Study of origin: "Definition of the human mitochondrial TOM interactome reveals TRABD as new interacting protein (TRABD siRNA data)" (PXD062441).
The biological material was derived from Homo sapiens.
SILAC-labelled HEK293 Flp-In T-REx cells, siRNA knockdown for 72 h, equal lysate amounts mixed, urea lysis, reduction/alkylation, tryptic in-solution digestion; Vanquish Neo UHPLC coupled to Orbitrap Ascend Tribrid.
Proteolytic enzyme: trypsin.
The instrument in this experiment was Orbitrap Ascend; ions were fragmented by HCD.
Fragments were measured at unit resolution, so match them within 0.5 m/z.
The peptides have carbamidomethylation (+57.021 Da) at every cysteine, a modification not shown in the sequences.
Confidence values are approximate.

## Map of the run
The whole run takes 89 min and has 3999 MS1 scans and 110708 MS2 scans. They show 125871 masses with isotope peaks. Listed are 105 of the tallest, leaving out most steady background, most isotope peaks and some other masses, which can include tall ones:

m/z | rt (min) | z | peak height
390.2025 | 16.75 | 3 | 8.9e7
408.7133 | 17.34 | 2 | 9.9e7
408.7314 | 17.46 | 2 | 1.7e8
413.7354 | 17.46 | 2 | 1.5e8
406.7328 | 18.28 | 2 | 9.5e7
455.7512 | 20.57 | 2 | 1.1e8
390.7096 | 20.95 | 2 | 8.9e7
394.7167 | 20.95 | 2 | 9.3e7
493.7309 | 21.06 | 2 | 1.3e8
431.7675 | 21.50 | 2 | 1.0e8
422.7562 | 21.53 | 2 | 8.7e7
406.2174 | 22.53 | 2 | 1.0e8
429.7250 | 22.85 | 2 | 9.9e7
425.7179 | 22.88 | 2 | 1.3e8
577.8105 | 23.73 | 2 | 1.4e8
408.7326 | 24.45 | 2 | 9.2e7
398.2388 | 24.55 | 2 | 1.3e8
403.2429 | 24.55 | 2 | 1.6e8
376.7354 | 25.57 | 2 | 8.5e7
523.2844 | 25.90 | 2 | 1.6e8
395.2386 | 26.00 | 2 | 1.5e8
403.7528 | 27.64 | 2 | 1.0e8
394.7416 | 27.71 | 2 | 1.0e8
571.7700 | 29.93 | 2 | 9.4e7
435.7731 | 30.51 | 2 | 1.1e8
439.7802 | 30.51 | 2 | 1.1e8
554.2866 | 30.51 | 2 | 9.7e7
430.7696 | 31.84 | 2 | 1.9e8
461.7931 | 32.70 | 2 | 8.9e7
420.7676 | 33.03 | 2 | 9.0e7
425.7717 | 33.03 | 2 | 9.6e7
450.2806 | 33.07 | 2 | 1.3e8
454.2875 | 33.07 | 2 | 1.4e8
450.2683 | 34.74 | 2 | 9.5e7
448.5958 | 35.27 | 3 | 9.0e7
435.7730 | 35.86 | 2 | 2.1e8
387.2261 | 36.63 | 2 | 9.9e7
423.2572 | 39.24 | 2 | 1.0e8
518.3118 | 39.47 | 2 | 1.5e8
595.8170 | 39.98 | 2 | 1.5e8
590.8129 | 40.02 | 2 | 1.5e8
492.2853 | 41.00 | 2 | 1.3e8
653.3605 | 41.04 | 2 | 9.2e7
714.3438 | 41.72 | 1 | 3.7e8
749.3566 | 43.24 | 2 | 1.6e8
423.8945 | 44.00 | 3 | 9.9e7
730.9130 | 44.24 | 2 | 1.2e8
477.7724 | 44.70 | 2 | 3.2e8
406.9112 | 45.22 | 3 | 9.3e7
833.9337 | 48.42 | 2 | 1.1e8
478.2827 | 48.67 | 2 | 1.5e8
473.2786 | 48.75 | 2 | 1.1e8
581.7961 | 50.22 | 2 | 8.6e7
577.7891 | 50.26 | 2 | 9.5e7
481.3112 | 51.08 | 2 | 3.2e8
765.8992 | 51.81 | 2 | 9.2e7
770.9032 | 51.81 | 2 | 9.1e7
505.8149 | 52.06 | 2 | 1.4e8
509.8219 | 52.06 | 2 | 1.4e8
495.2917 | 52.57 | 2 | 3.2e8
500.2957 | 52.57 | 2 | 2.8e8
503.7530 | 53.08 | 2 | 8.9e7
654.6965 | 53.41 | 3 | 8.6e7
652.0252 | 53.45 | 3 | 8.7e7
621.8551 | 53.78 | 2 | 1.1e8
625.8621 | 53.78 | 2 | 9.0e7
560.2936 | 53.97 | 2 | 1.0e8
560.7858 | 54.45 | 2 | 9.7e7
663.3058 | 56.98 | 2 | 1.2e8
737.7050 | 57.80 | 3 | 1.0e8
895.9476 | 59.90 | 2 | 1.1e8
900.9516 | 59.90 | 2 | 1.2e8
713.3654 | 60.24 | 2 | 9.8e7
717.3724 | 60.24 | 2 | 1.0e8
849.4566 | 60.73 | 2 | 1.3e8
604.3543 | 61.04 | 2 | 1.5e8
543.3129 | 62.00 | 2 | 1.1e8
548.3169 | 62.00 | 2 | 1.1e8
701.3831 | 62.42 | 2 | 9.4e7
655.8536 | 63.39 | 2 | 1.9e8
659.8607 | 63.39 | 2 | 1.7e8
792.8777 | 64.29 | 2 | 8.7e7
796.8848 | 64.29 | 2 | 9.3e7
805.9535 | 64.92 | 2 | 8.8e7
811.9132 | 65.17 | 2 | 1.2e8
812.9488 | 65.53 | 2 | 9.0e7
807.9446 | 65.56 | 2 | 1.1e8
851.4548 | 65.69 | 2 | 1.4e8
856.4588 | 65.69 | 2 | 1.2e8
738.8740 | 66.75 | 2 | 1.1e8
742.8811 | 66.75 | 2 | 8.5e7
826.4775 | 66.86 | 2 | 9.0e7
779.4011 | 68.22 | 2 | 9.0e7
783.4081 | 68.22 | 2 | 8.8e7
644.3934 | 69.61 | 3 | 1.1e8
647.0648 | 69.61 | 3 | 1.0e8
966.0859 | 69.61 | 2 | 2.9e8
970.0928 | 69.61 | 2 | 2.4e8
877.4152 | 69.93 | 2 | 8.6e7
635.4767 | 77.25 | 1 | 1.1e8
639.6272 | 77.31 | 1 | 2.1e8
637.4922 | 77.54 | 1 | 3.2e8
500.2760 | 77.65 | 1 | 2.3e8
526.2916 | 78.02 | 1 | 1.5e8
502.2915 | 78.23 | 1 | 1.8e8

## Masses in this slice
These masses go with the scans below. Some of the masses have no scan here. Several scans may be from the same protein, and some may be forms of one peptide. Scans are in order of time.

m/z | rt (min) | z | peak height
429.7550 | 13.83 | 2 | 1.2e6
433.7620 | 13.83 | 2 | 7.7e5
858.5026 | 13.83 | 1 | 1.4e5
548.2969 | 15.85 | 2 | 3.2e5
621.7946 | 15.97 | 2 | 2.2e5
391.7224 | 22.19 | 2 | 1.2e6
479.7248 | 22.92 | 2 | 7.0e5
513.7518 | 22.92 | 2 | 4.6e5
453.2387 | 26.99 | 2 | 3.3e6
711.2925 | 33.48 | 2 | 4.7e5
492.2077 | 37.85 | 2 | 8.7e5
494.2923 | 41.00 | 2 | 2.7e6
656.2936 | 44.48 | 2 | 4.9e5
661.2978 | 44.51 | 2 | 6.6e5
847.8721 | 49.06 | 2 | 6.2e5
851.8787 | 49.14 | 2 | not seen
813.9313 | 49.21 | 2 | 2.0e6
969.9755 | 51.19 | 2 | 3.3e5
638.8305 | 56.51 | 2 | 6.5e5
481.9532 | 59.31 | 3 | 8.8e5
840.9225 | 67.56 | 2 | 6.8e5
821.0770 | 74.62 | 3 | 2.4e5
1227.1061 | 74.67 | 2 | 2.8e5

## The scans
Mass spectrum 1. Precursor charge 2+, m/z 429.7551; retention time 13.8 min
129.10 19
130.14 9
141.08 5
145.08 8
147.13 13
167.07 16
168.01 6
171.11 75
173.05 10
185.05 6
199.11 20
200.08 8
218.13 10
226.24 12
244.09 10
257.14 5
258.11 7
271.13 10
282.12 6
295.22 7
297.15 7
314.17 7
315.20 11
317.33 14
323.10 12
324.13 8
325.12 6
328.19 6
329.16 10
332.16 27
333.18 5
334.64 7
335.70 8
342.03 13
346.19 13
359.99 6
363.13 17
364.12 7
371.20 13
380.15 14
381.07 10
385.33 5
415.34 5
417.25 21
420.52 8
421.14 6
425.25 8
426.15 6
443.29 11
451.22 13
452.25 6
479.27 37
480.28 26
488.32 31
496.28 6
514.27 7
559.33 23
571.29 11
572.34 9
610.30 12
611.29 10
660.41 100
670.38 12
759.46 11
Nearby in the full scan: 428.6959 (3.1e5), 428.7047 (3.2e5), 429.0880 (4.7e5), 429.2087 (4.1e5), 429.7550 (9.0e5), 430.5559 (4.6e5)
Rank 1: VVTAAAQAK [99%]
Fragment assignments: 129.10 [y1-18] | 147.13 [y1] | 171.11 [a2] | 199.11 [b2] | 218.13 [y2] | 282.12 [b3-18] | 328.19 [y3-18] | 329.16 [y3-17] | 346.19 [y3] | 371.20 [b4] | 417.25 [y4] | 488.32 [y5] | 559.33 [y6] | 660.41 [y7] | 759.46 [y8]

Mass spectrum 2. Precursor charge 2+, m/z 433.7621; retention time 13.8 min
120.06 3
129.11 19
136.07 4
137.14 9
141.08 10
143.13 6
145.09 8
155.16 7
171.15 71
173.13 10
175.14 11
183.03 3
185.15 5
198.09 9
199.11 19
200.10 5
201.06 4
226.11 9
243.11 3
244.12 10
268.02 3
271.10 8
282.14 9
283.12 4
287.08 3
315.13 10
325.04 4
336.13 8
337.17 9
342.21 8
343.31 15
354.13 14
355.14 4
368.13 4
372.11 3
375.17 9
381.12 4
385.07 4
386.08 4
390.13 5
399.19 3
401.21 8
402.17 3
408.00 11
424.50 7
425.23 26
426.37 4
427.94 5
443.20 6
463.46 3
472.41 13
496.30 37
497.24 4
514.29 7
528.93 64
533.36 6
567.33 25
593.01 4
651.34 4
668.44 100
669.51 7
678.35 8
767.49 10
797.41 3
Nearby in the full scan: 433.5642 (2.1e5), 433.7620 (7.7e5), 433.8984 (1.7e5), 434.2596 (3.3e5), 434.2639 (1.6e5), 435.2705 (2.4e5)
Against scan 1, the neutral mass is about 8.01 Da heavier. Recurring here: scan 1's b2. Moved by the same mass: scan 1's y1 to 155.16, y2 to 226.11, y3 to 354.13, y4 to 425.23, y5 to 496.30.
Rank 1: VVTAAAQAK[+8.0142] [99%]
Fragment assignments: 137.14 [y1-18] | 155.16 [y1] | 171.15 [a2] | 199.11 [b2] | 226.11 [y2] | 282.14 [b3-18] | 336.13 [y3-18] | 337.17 [y3-17] | 354.13 [y3] | 355.14 [y3 M+1] | 375.17 [y8-18^2] | 425.23 [y4] | 426.37 [y4 M+1] | 496.30 [y5] | 497.24 [y5 M+1] | 567.33 [y6] | 651.34 [y7-17] | 668.44 [y7] | 669.51 [y7 M+1] | 767.49 [y8]

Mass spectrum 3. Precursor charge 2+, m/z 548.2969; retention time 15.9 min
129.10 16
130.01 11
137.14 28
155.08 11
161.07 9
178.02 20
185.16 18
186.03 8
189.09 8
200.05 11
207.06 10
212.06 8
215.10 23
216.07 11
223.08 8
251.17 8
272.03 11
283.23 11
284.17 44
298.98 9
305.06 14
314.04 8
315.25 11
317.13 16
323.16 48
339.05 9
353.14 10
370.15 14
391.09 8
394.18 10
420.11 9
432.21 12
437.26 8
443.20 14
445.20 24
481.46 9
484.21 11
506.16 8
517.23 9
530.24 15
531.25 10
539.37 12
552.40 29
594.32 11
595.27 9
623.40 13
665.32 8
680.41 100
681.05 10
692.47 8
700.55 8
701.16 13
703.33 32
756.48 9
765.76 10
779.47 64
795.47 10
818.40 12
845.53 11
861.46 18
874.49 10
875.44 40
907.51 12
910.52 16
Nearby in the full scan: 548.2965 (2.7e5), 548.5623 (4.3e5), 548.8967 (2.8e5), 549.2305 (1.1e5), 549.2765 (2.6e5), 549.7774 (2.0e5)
Rank 1: TSQVGAASAPAK[+8.0142] [99%]
Fragment assignments: 137.14 [y1-18] | 155.08 [y1] | 161.07 [a2] | 189.09 [b2] | 317.13 [b3] | 323.16 [y3] | 394.18 [y4] | 539.37 [parent-18^2] | 552.40 [y6] | 623.40 [y7] | 680.41 [y8] | 779.47 [y9] | 907.51 [y10]

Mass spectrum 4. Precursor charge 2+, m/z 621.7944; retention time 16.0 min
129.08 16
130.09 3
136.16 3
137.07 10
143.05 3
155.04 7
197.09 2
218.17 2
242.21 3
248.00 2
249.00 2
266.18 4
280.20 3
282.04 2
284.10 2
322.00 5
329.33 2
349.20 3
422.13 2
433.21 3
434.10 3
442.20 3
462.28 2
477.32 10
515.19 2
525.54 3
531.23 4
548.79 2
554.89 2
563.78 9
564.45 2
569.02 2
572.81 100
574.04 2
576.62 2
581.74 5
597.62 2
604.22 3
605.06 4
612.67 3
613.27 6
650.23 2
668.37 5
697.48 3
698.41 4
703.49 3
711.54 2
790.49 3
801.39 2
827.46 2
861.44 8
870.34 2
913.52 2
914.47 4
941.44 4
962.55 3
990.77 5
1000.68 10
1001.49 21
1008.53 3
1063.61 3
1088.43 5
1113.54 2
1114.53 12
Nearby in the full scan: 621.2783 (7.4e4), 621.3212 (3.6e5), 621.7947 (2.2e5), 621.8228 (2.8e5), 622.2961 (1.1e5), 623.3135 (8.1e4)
Rank 1: QYGDHLEASSK[+8.0142] [99%]
Fragment assignments: 136.16 [Imm-Y] | 137.07 [y1-18] | 155.04 [y1] | 242.21 [y2] | 329.33 [y3] | 349.20 [b3] | 914.47 [b8] | 1001.49 [b9] | 1088.43 [b10] | 1114.53 [y10]

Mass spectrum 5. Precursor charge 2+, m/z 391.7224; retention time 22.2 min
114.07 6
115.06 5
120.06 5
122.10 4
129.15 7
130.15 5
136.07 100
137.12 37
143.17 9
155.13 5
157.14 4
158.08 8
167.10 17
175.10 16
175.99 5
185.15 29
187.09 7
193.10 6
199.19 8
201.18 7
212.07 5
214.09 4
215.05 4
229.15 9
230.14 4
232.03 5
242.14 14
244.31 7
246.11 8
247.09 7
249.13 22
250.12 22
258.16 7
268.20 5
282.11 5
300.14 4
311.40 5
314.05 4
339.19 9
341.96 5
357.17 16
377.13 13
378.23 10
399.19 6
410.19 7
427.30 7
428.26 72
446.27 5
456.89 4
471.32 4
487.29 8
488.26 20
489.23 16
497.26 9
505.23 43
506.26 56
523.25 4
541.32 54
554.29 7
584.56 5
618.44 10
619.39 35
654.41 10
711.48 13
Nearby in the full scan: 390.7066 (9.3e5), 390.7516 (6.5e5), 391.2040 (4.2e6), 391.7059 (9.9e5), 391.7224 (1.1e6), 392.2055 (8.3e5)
Rank 1: AGLLAGDR[+10.0083] [99%]
Fragment assignments: 129.15 [b2] | 167.10 [y1-18] | 185.15 [y1] | 214.09 [a3] | 242.14 [b3] | 300.14 [y2] | 339.19 [y3-18] | 357.17 [y3] | 410.19 [y4-18] | 428.26 [y4] | 523.25 [y5-18] | 541.32 [y5] | 654.41 [y6] | 711.48 [y7]

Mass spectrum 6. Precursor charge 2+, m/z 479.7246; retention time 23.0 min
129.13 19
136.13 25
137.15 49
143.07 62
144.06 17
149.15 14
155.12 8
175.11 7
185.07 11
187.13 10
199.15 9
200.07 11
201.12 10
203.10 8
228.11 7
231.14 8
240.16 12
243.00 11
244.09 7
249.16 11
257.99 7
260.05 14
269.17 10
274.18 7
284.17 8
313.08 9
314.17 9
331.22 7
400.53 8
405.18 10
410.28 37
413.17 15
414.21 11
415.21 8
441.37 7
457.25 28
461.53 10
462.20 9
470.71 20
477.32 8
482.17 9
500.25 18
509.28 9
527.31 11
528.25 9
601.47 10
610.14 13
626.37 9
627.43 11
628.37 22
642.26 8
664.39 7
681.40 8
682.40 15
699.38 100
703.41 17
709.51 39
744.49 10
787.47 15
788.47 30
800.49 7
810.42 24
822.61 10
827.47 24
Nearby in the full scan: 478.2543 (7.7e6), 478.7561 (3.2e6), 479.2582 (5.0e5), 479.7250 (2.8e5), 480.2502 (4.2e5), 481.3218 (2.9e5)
Rank 1: MQAQWER[+10.0083] [99%]
Fragment assignments: 185.07 [y1] | 260.05 [b2] | 313.08 [b3-18] | 314.17 [y2 or b3-17] | 331.22 [b3] | 470.71 [parent-18^2] | 500.25 [y3] | 628.37 [y4] | 681.40 [y5-18] | 699.38 [y5] | 810.42 [y6-17] | 827.47 [y6]

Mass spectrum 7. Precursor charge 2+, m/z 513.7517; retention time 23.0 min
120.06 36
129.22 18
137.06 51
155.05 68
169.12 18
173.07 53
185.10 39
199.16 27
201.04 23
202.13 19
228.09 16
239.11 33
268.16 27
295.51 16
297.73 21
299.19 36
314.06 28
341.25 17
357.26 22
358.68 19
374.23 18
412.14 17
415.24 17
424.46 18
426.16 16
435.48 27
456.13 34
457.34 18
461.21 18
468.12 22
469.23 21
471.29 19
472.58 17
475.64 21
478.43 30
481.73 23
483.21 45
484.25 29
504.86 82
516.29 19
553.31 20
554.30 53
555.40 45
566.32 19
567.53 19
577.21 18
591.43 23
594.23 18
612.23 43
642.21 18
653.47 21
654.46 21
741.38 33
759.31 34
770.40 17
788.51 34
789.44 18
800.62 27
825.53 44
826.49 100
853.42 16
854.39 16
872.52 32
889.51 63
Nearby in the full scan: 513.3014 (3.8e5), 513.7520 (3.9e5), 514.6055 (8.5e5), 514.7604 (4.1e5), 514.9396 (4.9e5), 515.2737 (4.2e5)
Rank 1: HTDEEFLK[+8.0142] [99%]
Fragment assignments: 120.06 [Imm-F] | 137.06 [y1-18] | 155.05 [y1] | 239.11 [b2] | 268.16 [y2] | 415.24 [y3] | 483.21 [b4] | 504.86 [parent-18^2] | 594.23 [b5-18] | 612.23 [b5] | 759.31 [b6] | 770.40 [y6-18] | 788.51 [y6] | 789.44 [y6 M+1] | 854.39 [b7-18] | 872.52 [b7] | 889.51 [y7]

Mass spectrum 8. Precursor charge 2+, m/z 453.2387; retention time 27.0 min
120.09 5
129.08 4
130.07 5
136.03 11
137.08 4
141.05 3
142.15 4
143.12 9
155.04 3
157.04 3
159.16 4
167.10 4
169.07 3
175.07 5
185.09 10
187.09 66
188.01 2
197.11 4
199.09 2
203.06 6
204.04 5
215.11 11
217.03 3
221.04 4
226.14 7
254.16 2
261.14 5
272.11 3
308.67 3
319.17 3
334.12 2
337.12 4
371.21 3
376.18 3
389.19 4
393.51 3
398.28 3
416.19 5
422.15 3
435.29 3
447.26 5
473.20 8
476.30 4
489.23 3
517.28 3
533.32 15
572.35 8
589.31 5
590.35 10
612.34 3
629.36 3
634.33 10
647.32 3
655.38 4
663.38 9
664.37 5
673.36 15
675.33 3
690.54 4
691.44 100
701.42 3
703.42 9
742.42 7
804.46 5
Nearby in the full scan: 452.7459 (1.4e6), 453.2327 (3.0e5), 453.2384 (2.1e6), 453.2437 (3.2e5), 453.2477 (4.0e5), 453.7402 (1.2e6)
Rank 1: TLGTGSFGR[+10.0083] [99%]
Fragment assignments: 120.09 [Imm-F] | 167.10 [y1-18] | 185.09 [y1] | 187.09 [a2] | 197.11 [b2-18] | 215.11 [b2] | 254.16 [b3-18] | 272.11 [b3] | 371.21 [y3-18] | 389.19 [y3] | 476.30 [y4] | 517.28 [b6] | 533.32 [y5] | 634.33 [y6] | 664.37 [b7] | 673.36 [y7-18] | 691.44 [y7] | 703.42 [b8-18] | 804.46 [y8]

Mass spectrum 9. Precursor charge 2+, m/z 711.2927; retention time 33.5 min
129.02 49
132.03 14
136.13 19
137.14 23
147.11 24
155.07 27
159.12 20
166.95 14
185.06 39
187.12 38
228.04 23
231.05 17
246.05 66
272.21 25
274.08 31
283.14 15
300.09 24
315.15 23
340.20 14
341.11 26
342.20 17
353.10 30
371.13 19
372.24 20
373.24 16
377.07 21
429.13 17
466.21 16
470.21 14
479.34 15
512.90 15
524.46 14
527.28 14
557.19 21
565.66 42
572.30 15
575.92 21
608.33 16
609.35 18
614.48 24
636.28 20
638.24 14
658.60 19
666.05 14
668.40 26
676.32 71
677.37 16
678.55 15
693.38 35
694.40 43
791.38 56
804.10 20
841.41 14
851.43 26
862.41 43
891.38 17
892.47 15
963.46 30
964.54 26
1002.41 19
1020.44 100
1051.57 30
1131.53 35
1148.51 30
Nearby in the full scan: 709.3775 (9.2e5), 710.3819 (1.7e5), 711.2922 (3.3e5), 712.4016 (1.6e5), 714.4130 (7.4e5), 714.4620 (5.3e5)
Rank 1: SWQGTADGGMMDR[+10.0083] [99%]
Fragment assignments: 159.12 [Imm-W] | 185.06 [y1] | 246.05 [a2] | 274.08 [b2] | 283.14 [y2-17] | 300.09 [y2] | 676.32 [y6] | 677.37 [y6 M+1] | 791.38 [y7] | 862.41 [y8] | 963.46 [y9] | 1002.41 [y10-18] | 1020.44 [y10] | 1131.53 [y11-17] | 1148.51 [y11]

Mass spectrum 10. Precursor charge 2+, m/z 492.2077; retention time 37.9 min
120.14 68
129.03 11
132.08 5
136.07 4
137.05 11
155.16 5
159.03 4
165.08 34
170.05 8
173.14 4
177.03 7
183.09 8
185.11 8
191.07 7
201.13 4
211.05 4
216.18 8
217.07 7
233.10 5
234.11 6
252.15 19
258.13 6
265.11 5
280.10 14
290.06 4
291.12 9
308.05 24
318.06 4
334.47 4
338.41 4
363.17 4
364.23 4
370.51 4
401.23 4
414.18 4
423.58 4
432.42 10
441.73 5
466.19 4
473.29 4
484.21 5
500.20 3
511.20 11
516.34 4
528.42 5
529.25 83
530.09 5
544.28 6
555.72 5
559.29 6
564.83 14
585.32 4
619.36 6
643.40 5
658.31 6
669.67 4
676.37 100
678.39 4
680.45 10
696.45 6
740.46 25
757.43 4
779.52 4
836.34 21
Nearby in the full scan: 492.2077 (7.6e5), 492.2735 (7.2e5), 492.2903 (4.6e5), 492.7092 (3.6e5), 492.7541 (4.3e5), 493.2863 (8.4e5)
Rank 1: FCFPCSR[+10.0083] [99%]
Fragment assignments: 185.11 [y1] | 280.10 [a2] | 290.06 [b2-18] | 291.12 [b2-17] | 308.05 [b2] | 414.18 [y3-18] | 511.20 [y4-18] | 529.25 [y4] | 530.09 [y4 M+1] | 658.31 [y5-18] | 676.37 [y5] | 836.34 [y6]

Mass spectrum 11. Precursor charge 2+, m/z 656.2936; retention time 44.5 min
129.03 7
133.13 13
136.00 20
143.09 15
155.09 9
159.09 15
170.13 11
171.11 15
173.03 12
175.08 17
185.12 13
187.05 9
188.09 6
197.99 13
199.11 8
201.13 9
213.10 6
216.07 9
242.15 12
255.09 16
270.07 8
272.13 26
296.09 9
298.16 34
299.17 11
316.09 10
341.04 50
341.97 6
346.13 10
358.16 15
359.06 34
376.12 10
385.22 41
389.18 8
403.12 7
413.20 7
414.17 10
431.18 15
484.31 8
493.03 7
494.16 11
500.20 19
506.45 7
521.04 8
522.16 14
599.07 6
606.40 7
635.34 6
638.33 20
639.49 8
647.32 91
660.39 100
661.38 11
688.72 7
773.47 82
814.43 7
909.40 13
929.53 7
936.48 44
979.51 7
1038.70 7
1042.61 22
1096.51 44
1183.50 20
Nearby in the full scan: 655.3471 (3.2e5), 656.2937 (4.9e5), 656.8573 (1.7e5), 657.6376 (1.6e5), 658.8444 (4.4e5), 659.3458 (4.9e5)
Rank 1: QSCYLCDLPR [99%]
Fragment assignments: 136.00 [Imm-Y] | 175.08 [y1] | 197.99 [b2-18] | 216.07 [b2] | 255.09 [y2-17] | 272.13 [y2] | 358.16 [b3-18] | 359.06 [b3-17] | 376.12 [b3] | 385.22 [y3] | 500.20 [y4] | 522.16 [b4-17] | 635.34 [b5-17] | 647.32 [parent-18^2] | 660.39 [y5] | 661.38 [y5 M+1] | 773.47 [y6] | 909.40 [b7-18] | 936.48 [y7] | 1096.51 [y8] | 1183.50 [y9]

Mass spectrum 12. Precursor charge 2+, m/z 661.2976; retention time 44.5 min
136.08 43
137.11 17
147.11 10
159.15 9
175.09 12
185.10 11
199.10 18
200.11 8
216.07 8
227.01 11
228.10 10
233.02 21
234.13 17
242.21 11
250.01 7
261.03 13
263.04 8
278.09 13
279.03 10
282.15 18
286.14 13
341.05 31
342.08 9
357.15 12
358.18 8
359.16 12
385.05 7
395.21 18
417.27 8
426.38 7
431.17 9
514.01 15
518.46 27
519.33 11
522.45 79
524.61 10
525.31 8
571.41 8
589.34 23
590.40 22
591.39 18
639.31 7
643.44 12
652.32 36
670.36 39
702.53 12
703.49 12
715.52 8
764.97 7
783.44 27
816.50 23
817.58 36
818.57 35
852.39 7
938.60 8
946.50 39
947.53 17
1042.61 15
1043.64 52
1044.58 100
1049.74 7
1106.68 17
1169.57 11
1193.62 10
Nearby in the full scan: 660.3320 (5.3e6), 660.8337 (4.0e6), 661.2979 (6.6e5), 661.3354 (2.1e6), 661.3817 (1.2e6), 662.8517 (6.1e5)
Relative to scan 11, the neutral mass is about 10.01 Da heavier. Shared peaks include scan 11's b2. Shifted by that mass: that scan's y1 to 185.10, y2 to 282.15, y3 to 395.21, y5 to 670.36, y6 to 783.44.
Rank 1: QSCYLCDLPR[+10.0083] [99%]
Fragment assignments: 136.08 [Imm-Y] | 185.10 [y1] | 199.10 [b2-17] | 216.07 [b2] | 282.15 [y2] | 359.16 [b3-17] | 395.21 [y3] | 670.36 [y5] | 783.44 [y6] | 946.50 [y7] | 947.53 [y7 M+1] | 1106.68 [y8] | 1193.62 [y9]

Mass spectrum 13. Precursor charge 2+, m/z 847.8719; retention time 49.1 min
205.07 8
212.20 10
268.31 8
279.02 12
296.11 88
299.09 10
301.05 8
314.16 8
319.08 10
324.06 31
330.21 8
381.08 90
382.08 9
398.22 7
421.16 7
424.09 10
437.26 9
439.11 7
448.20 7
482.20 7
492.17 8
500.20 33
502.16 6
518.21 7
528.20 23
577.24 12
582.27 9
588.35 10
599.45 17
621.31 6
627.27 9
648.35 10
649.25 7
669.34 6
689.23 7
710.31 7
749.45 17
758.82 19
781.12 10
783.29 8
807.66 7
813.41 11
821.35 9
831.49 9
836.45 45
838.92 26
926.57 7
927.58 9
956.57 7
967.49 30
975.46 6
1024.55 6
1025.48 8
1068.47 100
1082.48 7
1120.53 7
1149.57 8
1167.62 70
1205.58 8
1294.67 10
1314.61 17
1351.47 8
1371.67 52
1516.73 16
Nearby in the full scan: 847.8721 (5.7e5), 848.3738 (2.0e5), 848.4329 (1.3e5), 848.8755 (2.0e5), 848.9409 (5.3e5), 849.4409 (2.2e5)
Rank 1: CYGFVTMSTAEEATK [99%]
Fragment assignments: 296.11 [a2] | 319.08 [y3] | 324.06 [b2] | 381.08 [b3] | 382.08 [b3 M+1] | 448.20 [y4] | 500.20 [a4] | 528.20 [b4] | 577.24 [y5] | 627.27 [b5] | 648.35 [y6] | 710.31 [b6-18] | 749.45 [y7] | 758.82 [y14-18^2] | 836.45 [y8] | 838.92 [parent-18^2] | 967.49 [y9] | 1068.47 [y10] | 1149.57 [y11-18] | 1167.62 [y11] | 1314.61 [y12] | 1371.67 [y13] | 1516.73 [y14-18]

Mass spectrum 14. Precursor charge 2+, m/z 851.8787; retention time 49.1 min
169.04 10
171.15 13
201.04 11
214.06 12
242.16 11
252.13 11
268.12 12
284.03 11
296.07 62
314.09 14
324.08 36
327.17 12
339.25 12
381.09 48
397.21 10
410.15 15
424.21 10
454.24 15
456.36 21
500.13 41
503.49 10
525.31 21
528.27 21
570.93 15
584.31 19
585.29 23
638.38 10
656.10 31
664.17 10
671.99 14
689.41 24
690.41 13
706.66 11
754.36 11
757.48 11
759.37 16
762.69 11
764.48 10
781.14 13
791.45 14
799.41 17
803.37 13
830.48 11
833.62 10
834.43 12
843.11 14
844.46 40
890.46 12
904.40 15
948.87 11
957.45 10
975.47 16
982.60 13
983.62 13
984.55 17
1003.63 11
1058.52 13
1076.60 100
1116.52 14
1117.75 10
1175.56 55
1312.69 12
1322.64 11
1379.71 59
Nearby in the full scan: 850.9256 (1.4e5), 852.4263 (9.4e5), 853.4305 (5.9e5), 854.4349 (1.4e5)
Relative to scan 13, the neutral mass is about 8.01 Da heavier. The peaks in common include scan 13's b2, b3 and b4. Shifted by that mass: scan 13's y3 to 327.17, y4 to 456.36, y5 to 585.29, y7 to 757.48, y8 to 844.46.
Rank 1: CYGFVTMSTAEEATK[+8.0142] [99%]
Fragment assignments: 296.07 [a2] | 324.08 [b2] | 327.17 [y3] | 381.09 [b3] | 456.36 [y4] | 500.13 [a4] | 528.27 [b4] | 585.29 [y5] | 638.38 [y6-18] | 757.48 [y7] | 843.11 [parent-18^2] | 844.46 [y8] | 957.45 [y9-18] | 975.47 [y9] | 1058.52 [y10-18] | 1076.60 [y10] | 1175.56 [y11] | 1322.64 [y12] | 1379.71 [y13]

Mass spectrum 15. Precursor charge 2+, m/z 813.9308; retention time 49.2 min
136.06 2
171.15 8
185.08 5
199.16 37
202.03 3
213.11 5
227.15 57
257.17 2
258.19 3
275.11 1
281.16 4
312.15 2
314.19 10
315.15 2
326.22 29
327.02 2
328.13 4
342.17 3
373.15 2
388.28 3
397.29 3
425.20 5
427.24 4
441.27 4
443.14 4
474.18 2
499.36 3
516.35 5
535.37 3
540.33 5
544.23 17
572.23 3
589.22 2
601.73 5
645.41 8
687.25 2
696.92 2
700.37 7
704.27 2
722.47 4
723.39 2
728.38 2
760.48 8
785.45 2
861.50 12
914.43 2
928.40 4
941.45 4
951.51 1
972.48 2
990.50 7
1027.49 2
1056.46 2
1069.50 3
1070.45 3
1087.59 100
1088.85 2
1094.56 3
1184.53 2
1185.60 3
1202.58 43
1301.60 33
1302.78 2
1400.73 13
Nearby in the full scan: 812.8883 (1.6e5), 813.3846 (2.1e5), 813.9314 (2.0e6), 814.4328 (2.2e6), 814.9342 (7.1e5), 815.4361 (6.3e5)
Rank 1: LLVVDPETDEQLQK [99%]
Fragment assignments: 199.16 [a2] | 227.15 [b2] | 257.17 [y2-18] | 258.19 [y2-17] | 326.22 [b3] | 388.28 [y3] | 397.29 [a4] | 425.20 [b4] | 499.36 [y4-17] | 516.35 [y4] | 535.37 [y9-18^2] | 540.33 [b5] | 544.23 [y9^2] | 601.73 [y10^2] | 645.41 [y5] | 760.48 [y6] | 861.50 [y7] | 972.48 [y8-18] | 990.50 [y8] | 1069.50 [y9-18] | 1087.59 [y9] | 1094.56 [b10-17] | 1184.53 [y10-18] | 1185.60 [y10-17] | 1202.58 [y10] | 1301.60 [y11] | 1302.78 [y11 M+1] | 1400.73 [y12]

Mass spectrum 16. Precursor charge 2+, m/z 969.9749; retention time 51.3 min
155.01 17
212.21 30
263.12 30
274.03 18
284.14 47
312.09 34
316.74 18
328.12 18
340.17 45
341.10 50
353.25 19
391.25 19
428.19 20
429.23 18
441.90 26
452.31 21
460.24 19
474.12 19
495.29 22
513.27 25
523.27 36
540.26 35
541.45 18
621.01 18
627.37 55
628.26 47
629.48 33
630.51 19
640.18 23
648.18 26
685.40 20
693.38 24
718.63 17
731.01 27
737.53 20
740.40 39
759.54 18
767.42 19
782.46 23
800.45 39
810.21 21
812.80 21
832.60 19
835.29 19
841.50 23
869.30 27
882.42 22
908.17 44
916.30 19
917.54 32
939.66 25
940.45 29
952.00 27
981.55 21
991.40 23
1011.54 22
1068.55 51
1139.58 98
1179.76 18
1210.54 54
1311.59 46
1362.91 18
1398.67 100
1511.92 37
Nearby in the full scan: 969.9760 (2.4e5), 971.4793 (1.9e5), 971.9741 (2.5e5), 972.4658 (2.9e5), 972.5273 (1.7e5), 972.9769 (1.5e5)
Rank 1: GPADSLSTAAGAAELSAEGAGK[+8.0142] [99%]
Fragment assignments: 155.01 [b2 or y1] | 212.21 [y2] | 340.17 [y4] | 341.10 [b4] | 428.19 [b5] | 513.27 [a6] | 523.27 [b6-18] | 540.26 [y6] | 627.37 [y7] | 740.40 [y8] | 782.46 [b9-18] | 800.45 [b9] | 869.30 [y9] | 940.45 [y10] | 1011.54 [y11] | 1068.55 [y12] | 1139.58 [y13] | 1210.54 [y14] | 1311.59 [y15] | 1398.67 [y16] | 1511.92 [y17]

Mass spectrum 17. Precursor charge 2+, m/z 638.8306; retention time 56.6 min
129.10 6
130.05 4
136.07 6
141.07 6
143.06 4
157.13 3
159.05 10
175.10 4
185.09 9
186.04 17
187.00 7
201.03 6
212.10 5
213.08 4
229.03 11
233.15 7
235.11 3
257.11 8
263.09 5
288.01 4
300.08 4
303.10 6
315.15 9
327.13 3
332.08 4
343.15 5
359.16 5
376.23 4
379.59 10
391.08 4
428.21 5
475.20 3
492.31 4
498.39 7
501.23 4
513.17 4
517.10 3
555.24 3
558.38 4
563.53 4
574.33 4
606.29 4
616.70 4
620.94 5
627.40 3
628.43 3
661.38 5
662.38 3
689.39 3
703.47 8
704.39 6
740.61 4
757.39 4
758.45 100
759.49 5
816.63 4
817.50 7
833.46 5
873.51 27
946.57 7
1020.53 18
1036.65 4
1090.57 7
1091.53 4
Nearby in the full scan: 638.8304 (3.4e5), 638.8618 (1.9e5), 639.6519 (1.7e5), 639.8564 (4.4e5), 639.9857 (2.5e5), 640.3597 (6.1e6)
Rank 1: AGGAFDPYTLVR[+10.0083] [99%]
Fragment assignments: 129.10 [b2] | 136.07 [Imm-Y] | 185.09 [y1] | 186.04 [b3] | 229.03 [a4] | 257.11 [b4] | 376.23 [a5] | 379.59 [y6^2] | 498.39 [y4] | 501.23 [b6-18] | 661.38 [y5] | 758.45 [y6] | 759.49 [y6 M+1] | 873.51 [y7] | 1020.53 [y8]

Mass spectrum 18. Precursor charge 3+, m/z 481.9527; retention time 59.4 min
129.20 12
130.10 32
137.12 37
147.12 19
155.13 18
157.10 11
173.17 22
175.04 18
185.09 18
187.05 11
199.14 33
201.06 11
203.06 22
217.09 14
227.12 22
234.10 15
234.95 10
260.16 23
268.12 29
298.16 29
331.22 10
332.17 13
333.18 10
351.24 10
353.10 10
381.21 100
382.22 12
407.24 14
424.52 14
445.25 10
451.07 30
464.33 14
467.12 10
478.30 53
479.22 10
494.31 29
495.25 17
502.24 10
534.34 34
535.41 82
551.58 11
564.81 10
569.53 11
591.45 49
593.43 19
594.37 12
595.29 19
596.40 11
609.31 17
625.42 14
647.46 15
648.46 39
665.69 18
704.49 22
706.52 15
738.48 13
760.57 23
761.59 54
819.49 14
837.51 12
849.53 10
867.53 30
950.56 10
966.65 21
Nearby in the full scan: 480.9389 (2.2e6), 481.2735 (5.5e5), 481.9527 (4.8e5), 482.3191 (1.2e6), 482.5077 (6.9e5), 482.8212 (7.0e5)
Rank 1: LLDK[+8.0142]VELMLPEK[+8.0142] [99%]
Fragment assignments: 137.12 [y1-18] | 155.13 [y1] | 199.14 [a2] | 227.12 [b2] | 381.21 [y3] | 382.22 [y3 M+1] | 478.30 [b4] | 479.22 [b4 M+1] | 494.31 [y4] | 609.31 [y10^2] | 625.42 [y5] | 738.48 [y6] | 819.49 [b7] | 867.53 [y7] | 950.56 [b8] | 966.65 [y8]

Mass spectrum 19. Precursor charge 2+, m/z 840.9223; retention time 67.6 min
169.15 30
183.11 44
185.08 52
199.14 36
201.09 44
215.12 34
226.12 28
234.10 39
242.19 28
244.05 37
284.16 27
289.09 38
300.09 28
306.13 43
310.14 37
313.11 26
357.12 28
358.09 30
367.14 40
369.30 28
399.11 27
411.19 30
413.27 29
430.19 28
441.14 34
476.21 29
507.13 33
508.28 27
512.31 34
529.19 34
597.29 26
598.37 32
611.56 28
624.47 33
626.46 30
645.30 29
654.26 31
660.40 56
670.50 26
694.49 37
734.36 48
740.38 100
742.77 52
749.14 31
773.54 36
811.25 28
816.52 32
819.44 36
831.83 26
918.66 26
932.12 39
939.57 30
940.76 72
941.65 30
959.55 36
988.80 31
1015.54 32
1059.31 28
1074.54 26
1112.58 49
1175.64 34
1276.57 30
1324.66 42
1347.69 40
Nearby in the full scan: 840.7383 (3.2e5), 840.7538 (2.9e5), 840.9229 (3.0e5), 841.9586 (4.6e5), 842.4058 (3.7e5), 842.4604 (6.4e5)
Rank 1: WFATTDWIAIYQR[+10.0083] [99%]
Fragment assignments: 185.08 [y1] | 306.13 [a2] | 313.11 [y2] | 476.21 [y3] | 660.40 [y5] | 773.54 [y6] | 831.83 [parent-18^2] | 959.55 [y7] | 1074.54 [y8] | 1175.64 [y9] | 1276.57 [y10] | 1347.69 [y11]

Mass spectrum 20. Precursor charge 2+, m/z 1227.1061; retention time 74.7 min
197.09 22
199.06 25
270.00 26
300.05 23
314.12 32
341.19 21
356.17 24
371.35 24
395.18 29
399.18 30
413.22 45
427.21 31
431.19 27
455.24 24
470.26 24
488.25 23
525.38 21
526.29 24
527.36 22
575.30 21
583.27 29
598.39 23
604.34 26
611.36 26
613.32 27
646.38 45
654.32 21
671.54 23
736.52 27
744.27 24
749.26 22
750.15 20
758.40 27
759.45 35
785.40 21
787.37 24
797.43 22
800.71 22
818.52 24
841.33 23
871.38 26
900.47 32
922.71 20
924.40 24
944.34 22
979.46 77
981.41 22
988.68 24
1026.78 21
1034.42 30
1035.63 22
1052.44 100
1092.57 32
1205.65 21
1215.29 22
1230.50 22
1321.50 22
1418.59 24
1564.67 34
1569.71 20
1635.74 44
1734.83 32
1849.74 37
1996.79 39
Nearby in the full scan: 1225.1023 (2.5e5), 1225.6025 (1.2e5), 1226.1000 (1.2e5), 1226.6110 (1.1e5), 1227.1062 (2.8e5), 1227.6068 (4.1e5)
Rank 1: VGQTAFDVADEDILGYLEELQK [99%]
Fragment assignments: 604.34 [b6] | 646.38 [y5] | 759.45 [y6] | 818.52 [b8 or y14^2] | 871.38 [b9-18] | 979.46 [y8] | 1034.42 [y18^2] | 1092.57 [y9] | 1205.65 [y10] | 1230.50 [b12-18] | 1564.67 [y13] | 1635.74 [y14] | 1734.83 [y15] | 1849.74 [y16] | 1996.79 [y17]

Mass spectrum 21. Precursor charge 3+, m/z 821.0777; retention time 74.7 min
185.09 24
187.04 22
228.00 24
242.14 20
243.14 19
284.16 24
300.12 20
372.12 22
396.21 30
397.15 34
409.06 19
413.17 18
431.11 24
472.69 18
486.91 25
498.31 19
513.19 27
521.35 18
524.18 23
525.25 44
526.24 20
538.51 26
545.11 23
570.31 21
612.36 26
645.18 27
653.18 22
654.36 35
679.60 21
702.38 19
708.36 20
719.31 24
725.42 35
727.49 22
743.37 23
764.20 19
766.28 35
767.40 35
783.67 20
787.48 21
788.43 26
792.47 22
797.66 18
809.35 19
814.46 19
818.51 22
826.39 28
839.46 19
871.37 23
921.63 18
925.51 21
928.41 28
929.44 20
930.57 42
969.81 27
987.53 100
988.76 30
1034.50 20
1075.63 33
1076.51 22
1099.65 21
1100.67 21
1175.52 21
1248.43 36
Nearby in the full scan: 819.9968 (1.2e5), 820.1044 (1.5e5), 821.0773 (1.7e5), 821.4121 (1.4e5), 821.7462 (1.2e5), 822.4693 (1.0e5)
Relative to scan 20, this peptide measures about 8.01 Da heavier. Moved by the same mass: that scan's y5 to 654.36, y6 to 767.40, y8 to 987.53, y9 to 1100.67.
Rank 1: VGQTAFDVADEDILGYLEELQK[+8.0142] [99%]
Fragment assignments: 396.21 [y3] | 525.25 [y4] | 526.24 [y4 M+1] | 654.36 [y5] | 719.31 [b7] | 766.28 [b15^2] | 767.40 [y6] | 818.51 [b8] | 871.37 [b9-18] | 930.57 [y7] | 987.53 [y8] | 1100.67 [y9] | 1248.43 [b12]

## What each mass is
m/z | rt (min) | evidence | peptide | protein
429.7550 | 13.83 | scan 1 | VVTAAAQAK | TCOF1
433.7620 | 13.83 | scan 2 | VVTAAAQAK[+8.0142] | TCOF1
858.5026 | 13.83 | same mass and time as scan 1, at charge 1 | VVTAAAQAK | TCOF1
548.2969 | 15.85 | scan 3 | TSQVGAASAPAK[+8.0142] | TCOF1
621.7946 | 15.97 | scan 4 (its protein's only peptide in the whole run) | QYGDHLEASSK[+8.0142] | TRIM54 (rests on one peptide)
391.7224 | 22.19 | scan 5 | AGLLAGDR[+10.0083] | NHERF1
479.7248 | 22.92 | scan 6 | MQAQWER[+10.0083] | SAFB
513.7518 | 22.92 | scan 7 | HTDEEFLK[+8.0142] | ILKAP
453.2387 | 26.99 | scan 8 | TLGTGSFGR[+10.0083] | PRKACA (or a close relative)
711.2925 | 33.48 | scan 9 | SWQGTADGGMMDR[+10.0083] | SAFB
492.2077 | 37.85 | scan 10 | FCFPCSR[+10.0083] | IRF2BP2 (or a close relative)
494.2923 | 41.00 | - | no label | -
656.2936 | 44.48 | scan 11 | QSCYLCDLPR | IRF2BP2 (or a close relative)
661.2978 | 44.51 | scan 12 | QSCYLCDLPR[+10.0083] | IRF2BP2 (or a close relative)
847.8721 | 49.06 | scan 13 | CYGFVTMSTAEEATK | SAFB
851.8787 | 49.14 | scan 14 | CYGFVTMSTAEEATK[+8.0142] | SAFB
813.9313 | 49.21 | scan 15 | LLVVDPETDEQLQK | NHERF1
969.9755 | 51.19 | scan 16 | GPADSLSTAAGAAELSAEGAGK[+8.0142] | IRF2BP2
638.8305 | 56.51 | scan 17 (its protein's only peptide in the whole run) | AGGAFDPYTLVR[+10.0083] | SYNGR1 (rests on one peptide)
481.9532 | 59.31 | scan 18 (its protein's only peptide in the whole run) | LLDK[+8.0142]VELMLPEK[+8.0142] | MPC2 (rests on one peptide)
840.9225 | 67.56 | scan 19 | WFATTDWIAIYQR[+10.0083] | PRKACA (or a close relative)
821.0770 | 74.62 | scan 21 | VGQTAFDVADEDILGYLEELQK[+8.0142] | PPP1R12A
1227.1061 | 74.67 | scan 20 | VGQTAFDVADEDILGYLEELQK | PPP1R12A

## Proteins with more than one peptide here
- Scans 1, 2 and 3: 2 peptides of Treacle protein (TCOF1, Q13428). These scans cover residues 368-379 and 812-820 of its 1488 residues.
- Scans 5 and 15: 2 peptides of Na(+)/H(+) exchange regulatory cofactor NHE-RF1 (NHERF1, O14745). These scans cover residues 51-58 and 88-101 of its 358 residues.
- Scans 6, 9, 13 and 14: 3 peptides of Scaffold attachment factor B1 (SAFB, Q15424). These scans cover residues 448-462, 633-639 and 832-844 of its 915 residues.
- Scans 8 and 19: 2 peptides of cAMP-dependent protein kinase catalytic subunit alpha (PRKACA, P17612). These scans cover residues 49-57 and 297-309 of its 351 residues. Each could also come from a close relative.
- Scans 10, 11, 12 and 16: 3 peptides of Interferon regulatory factor 2-binding protein 2 (IRF2BP2, Q7Z5L9). These scans cover residues 14-23, 268-289 and 529-535 of its 587 residues. 2 of the peptides could also come from a close relative.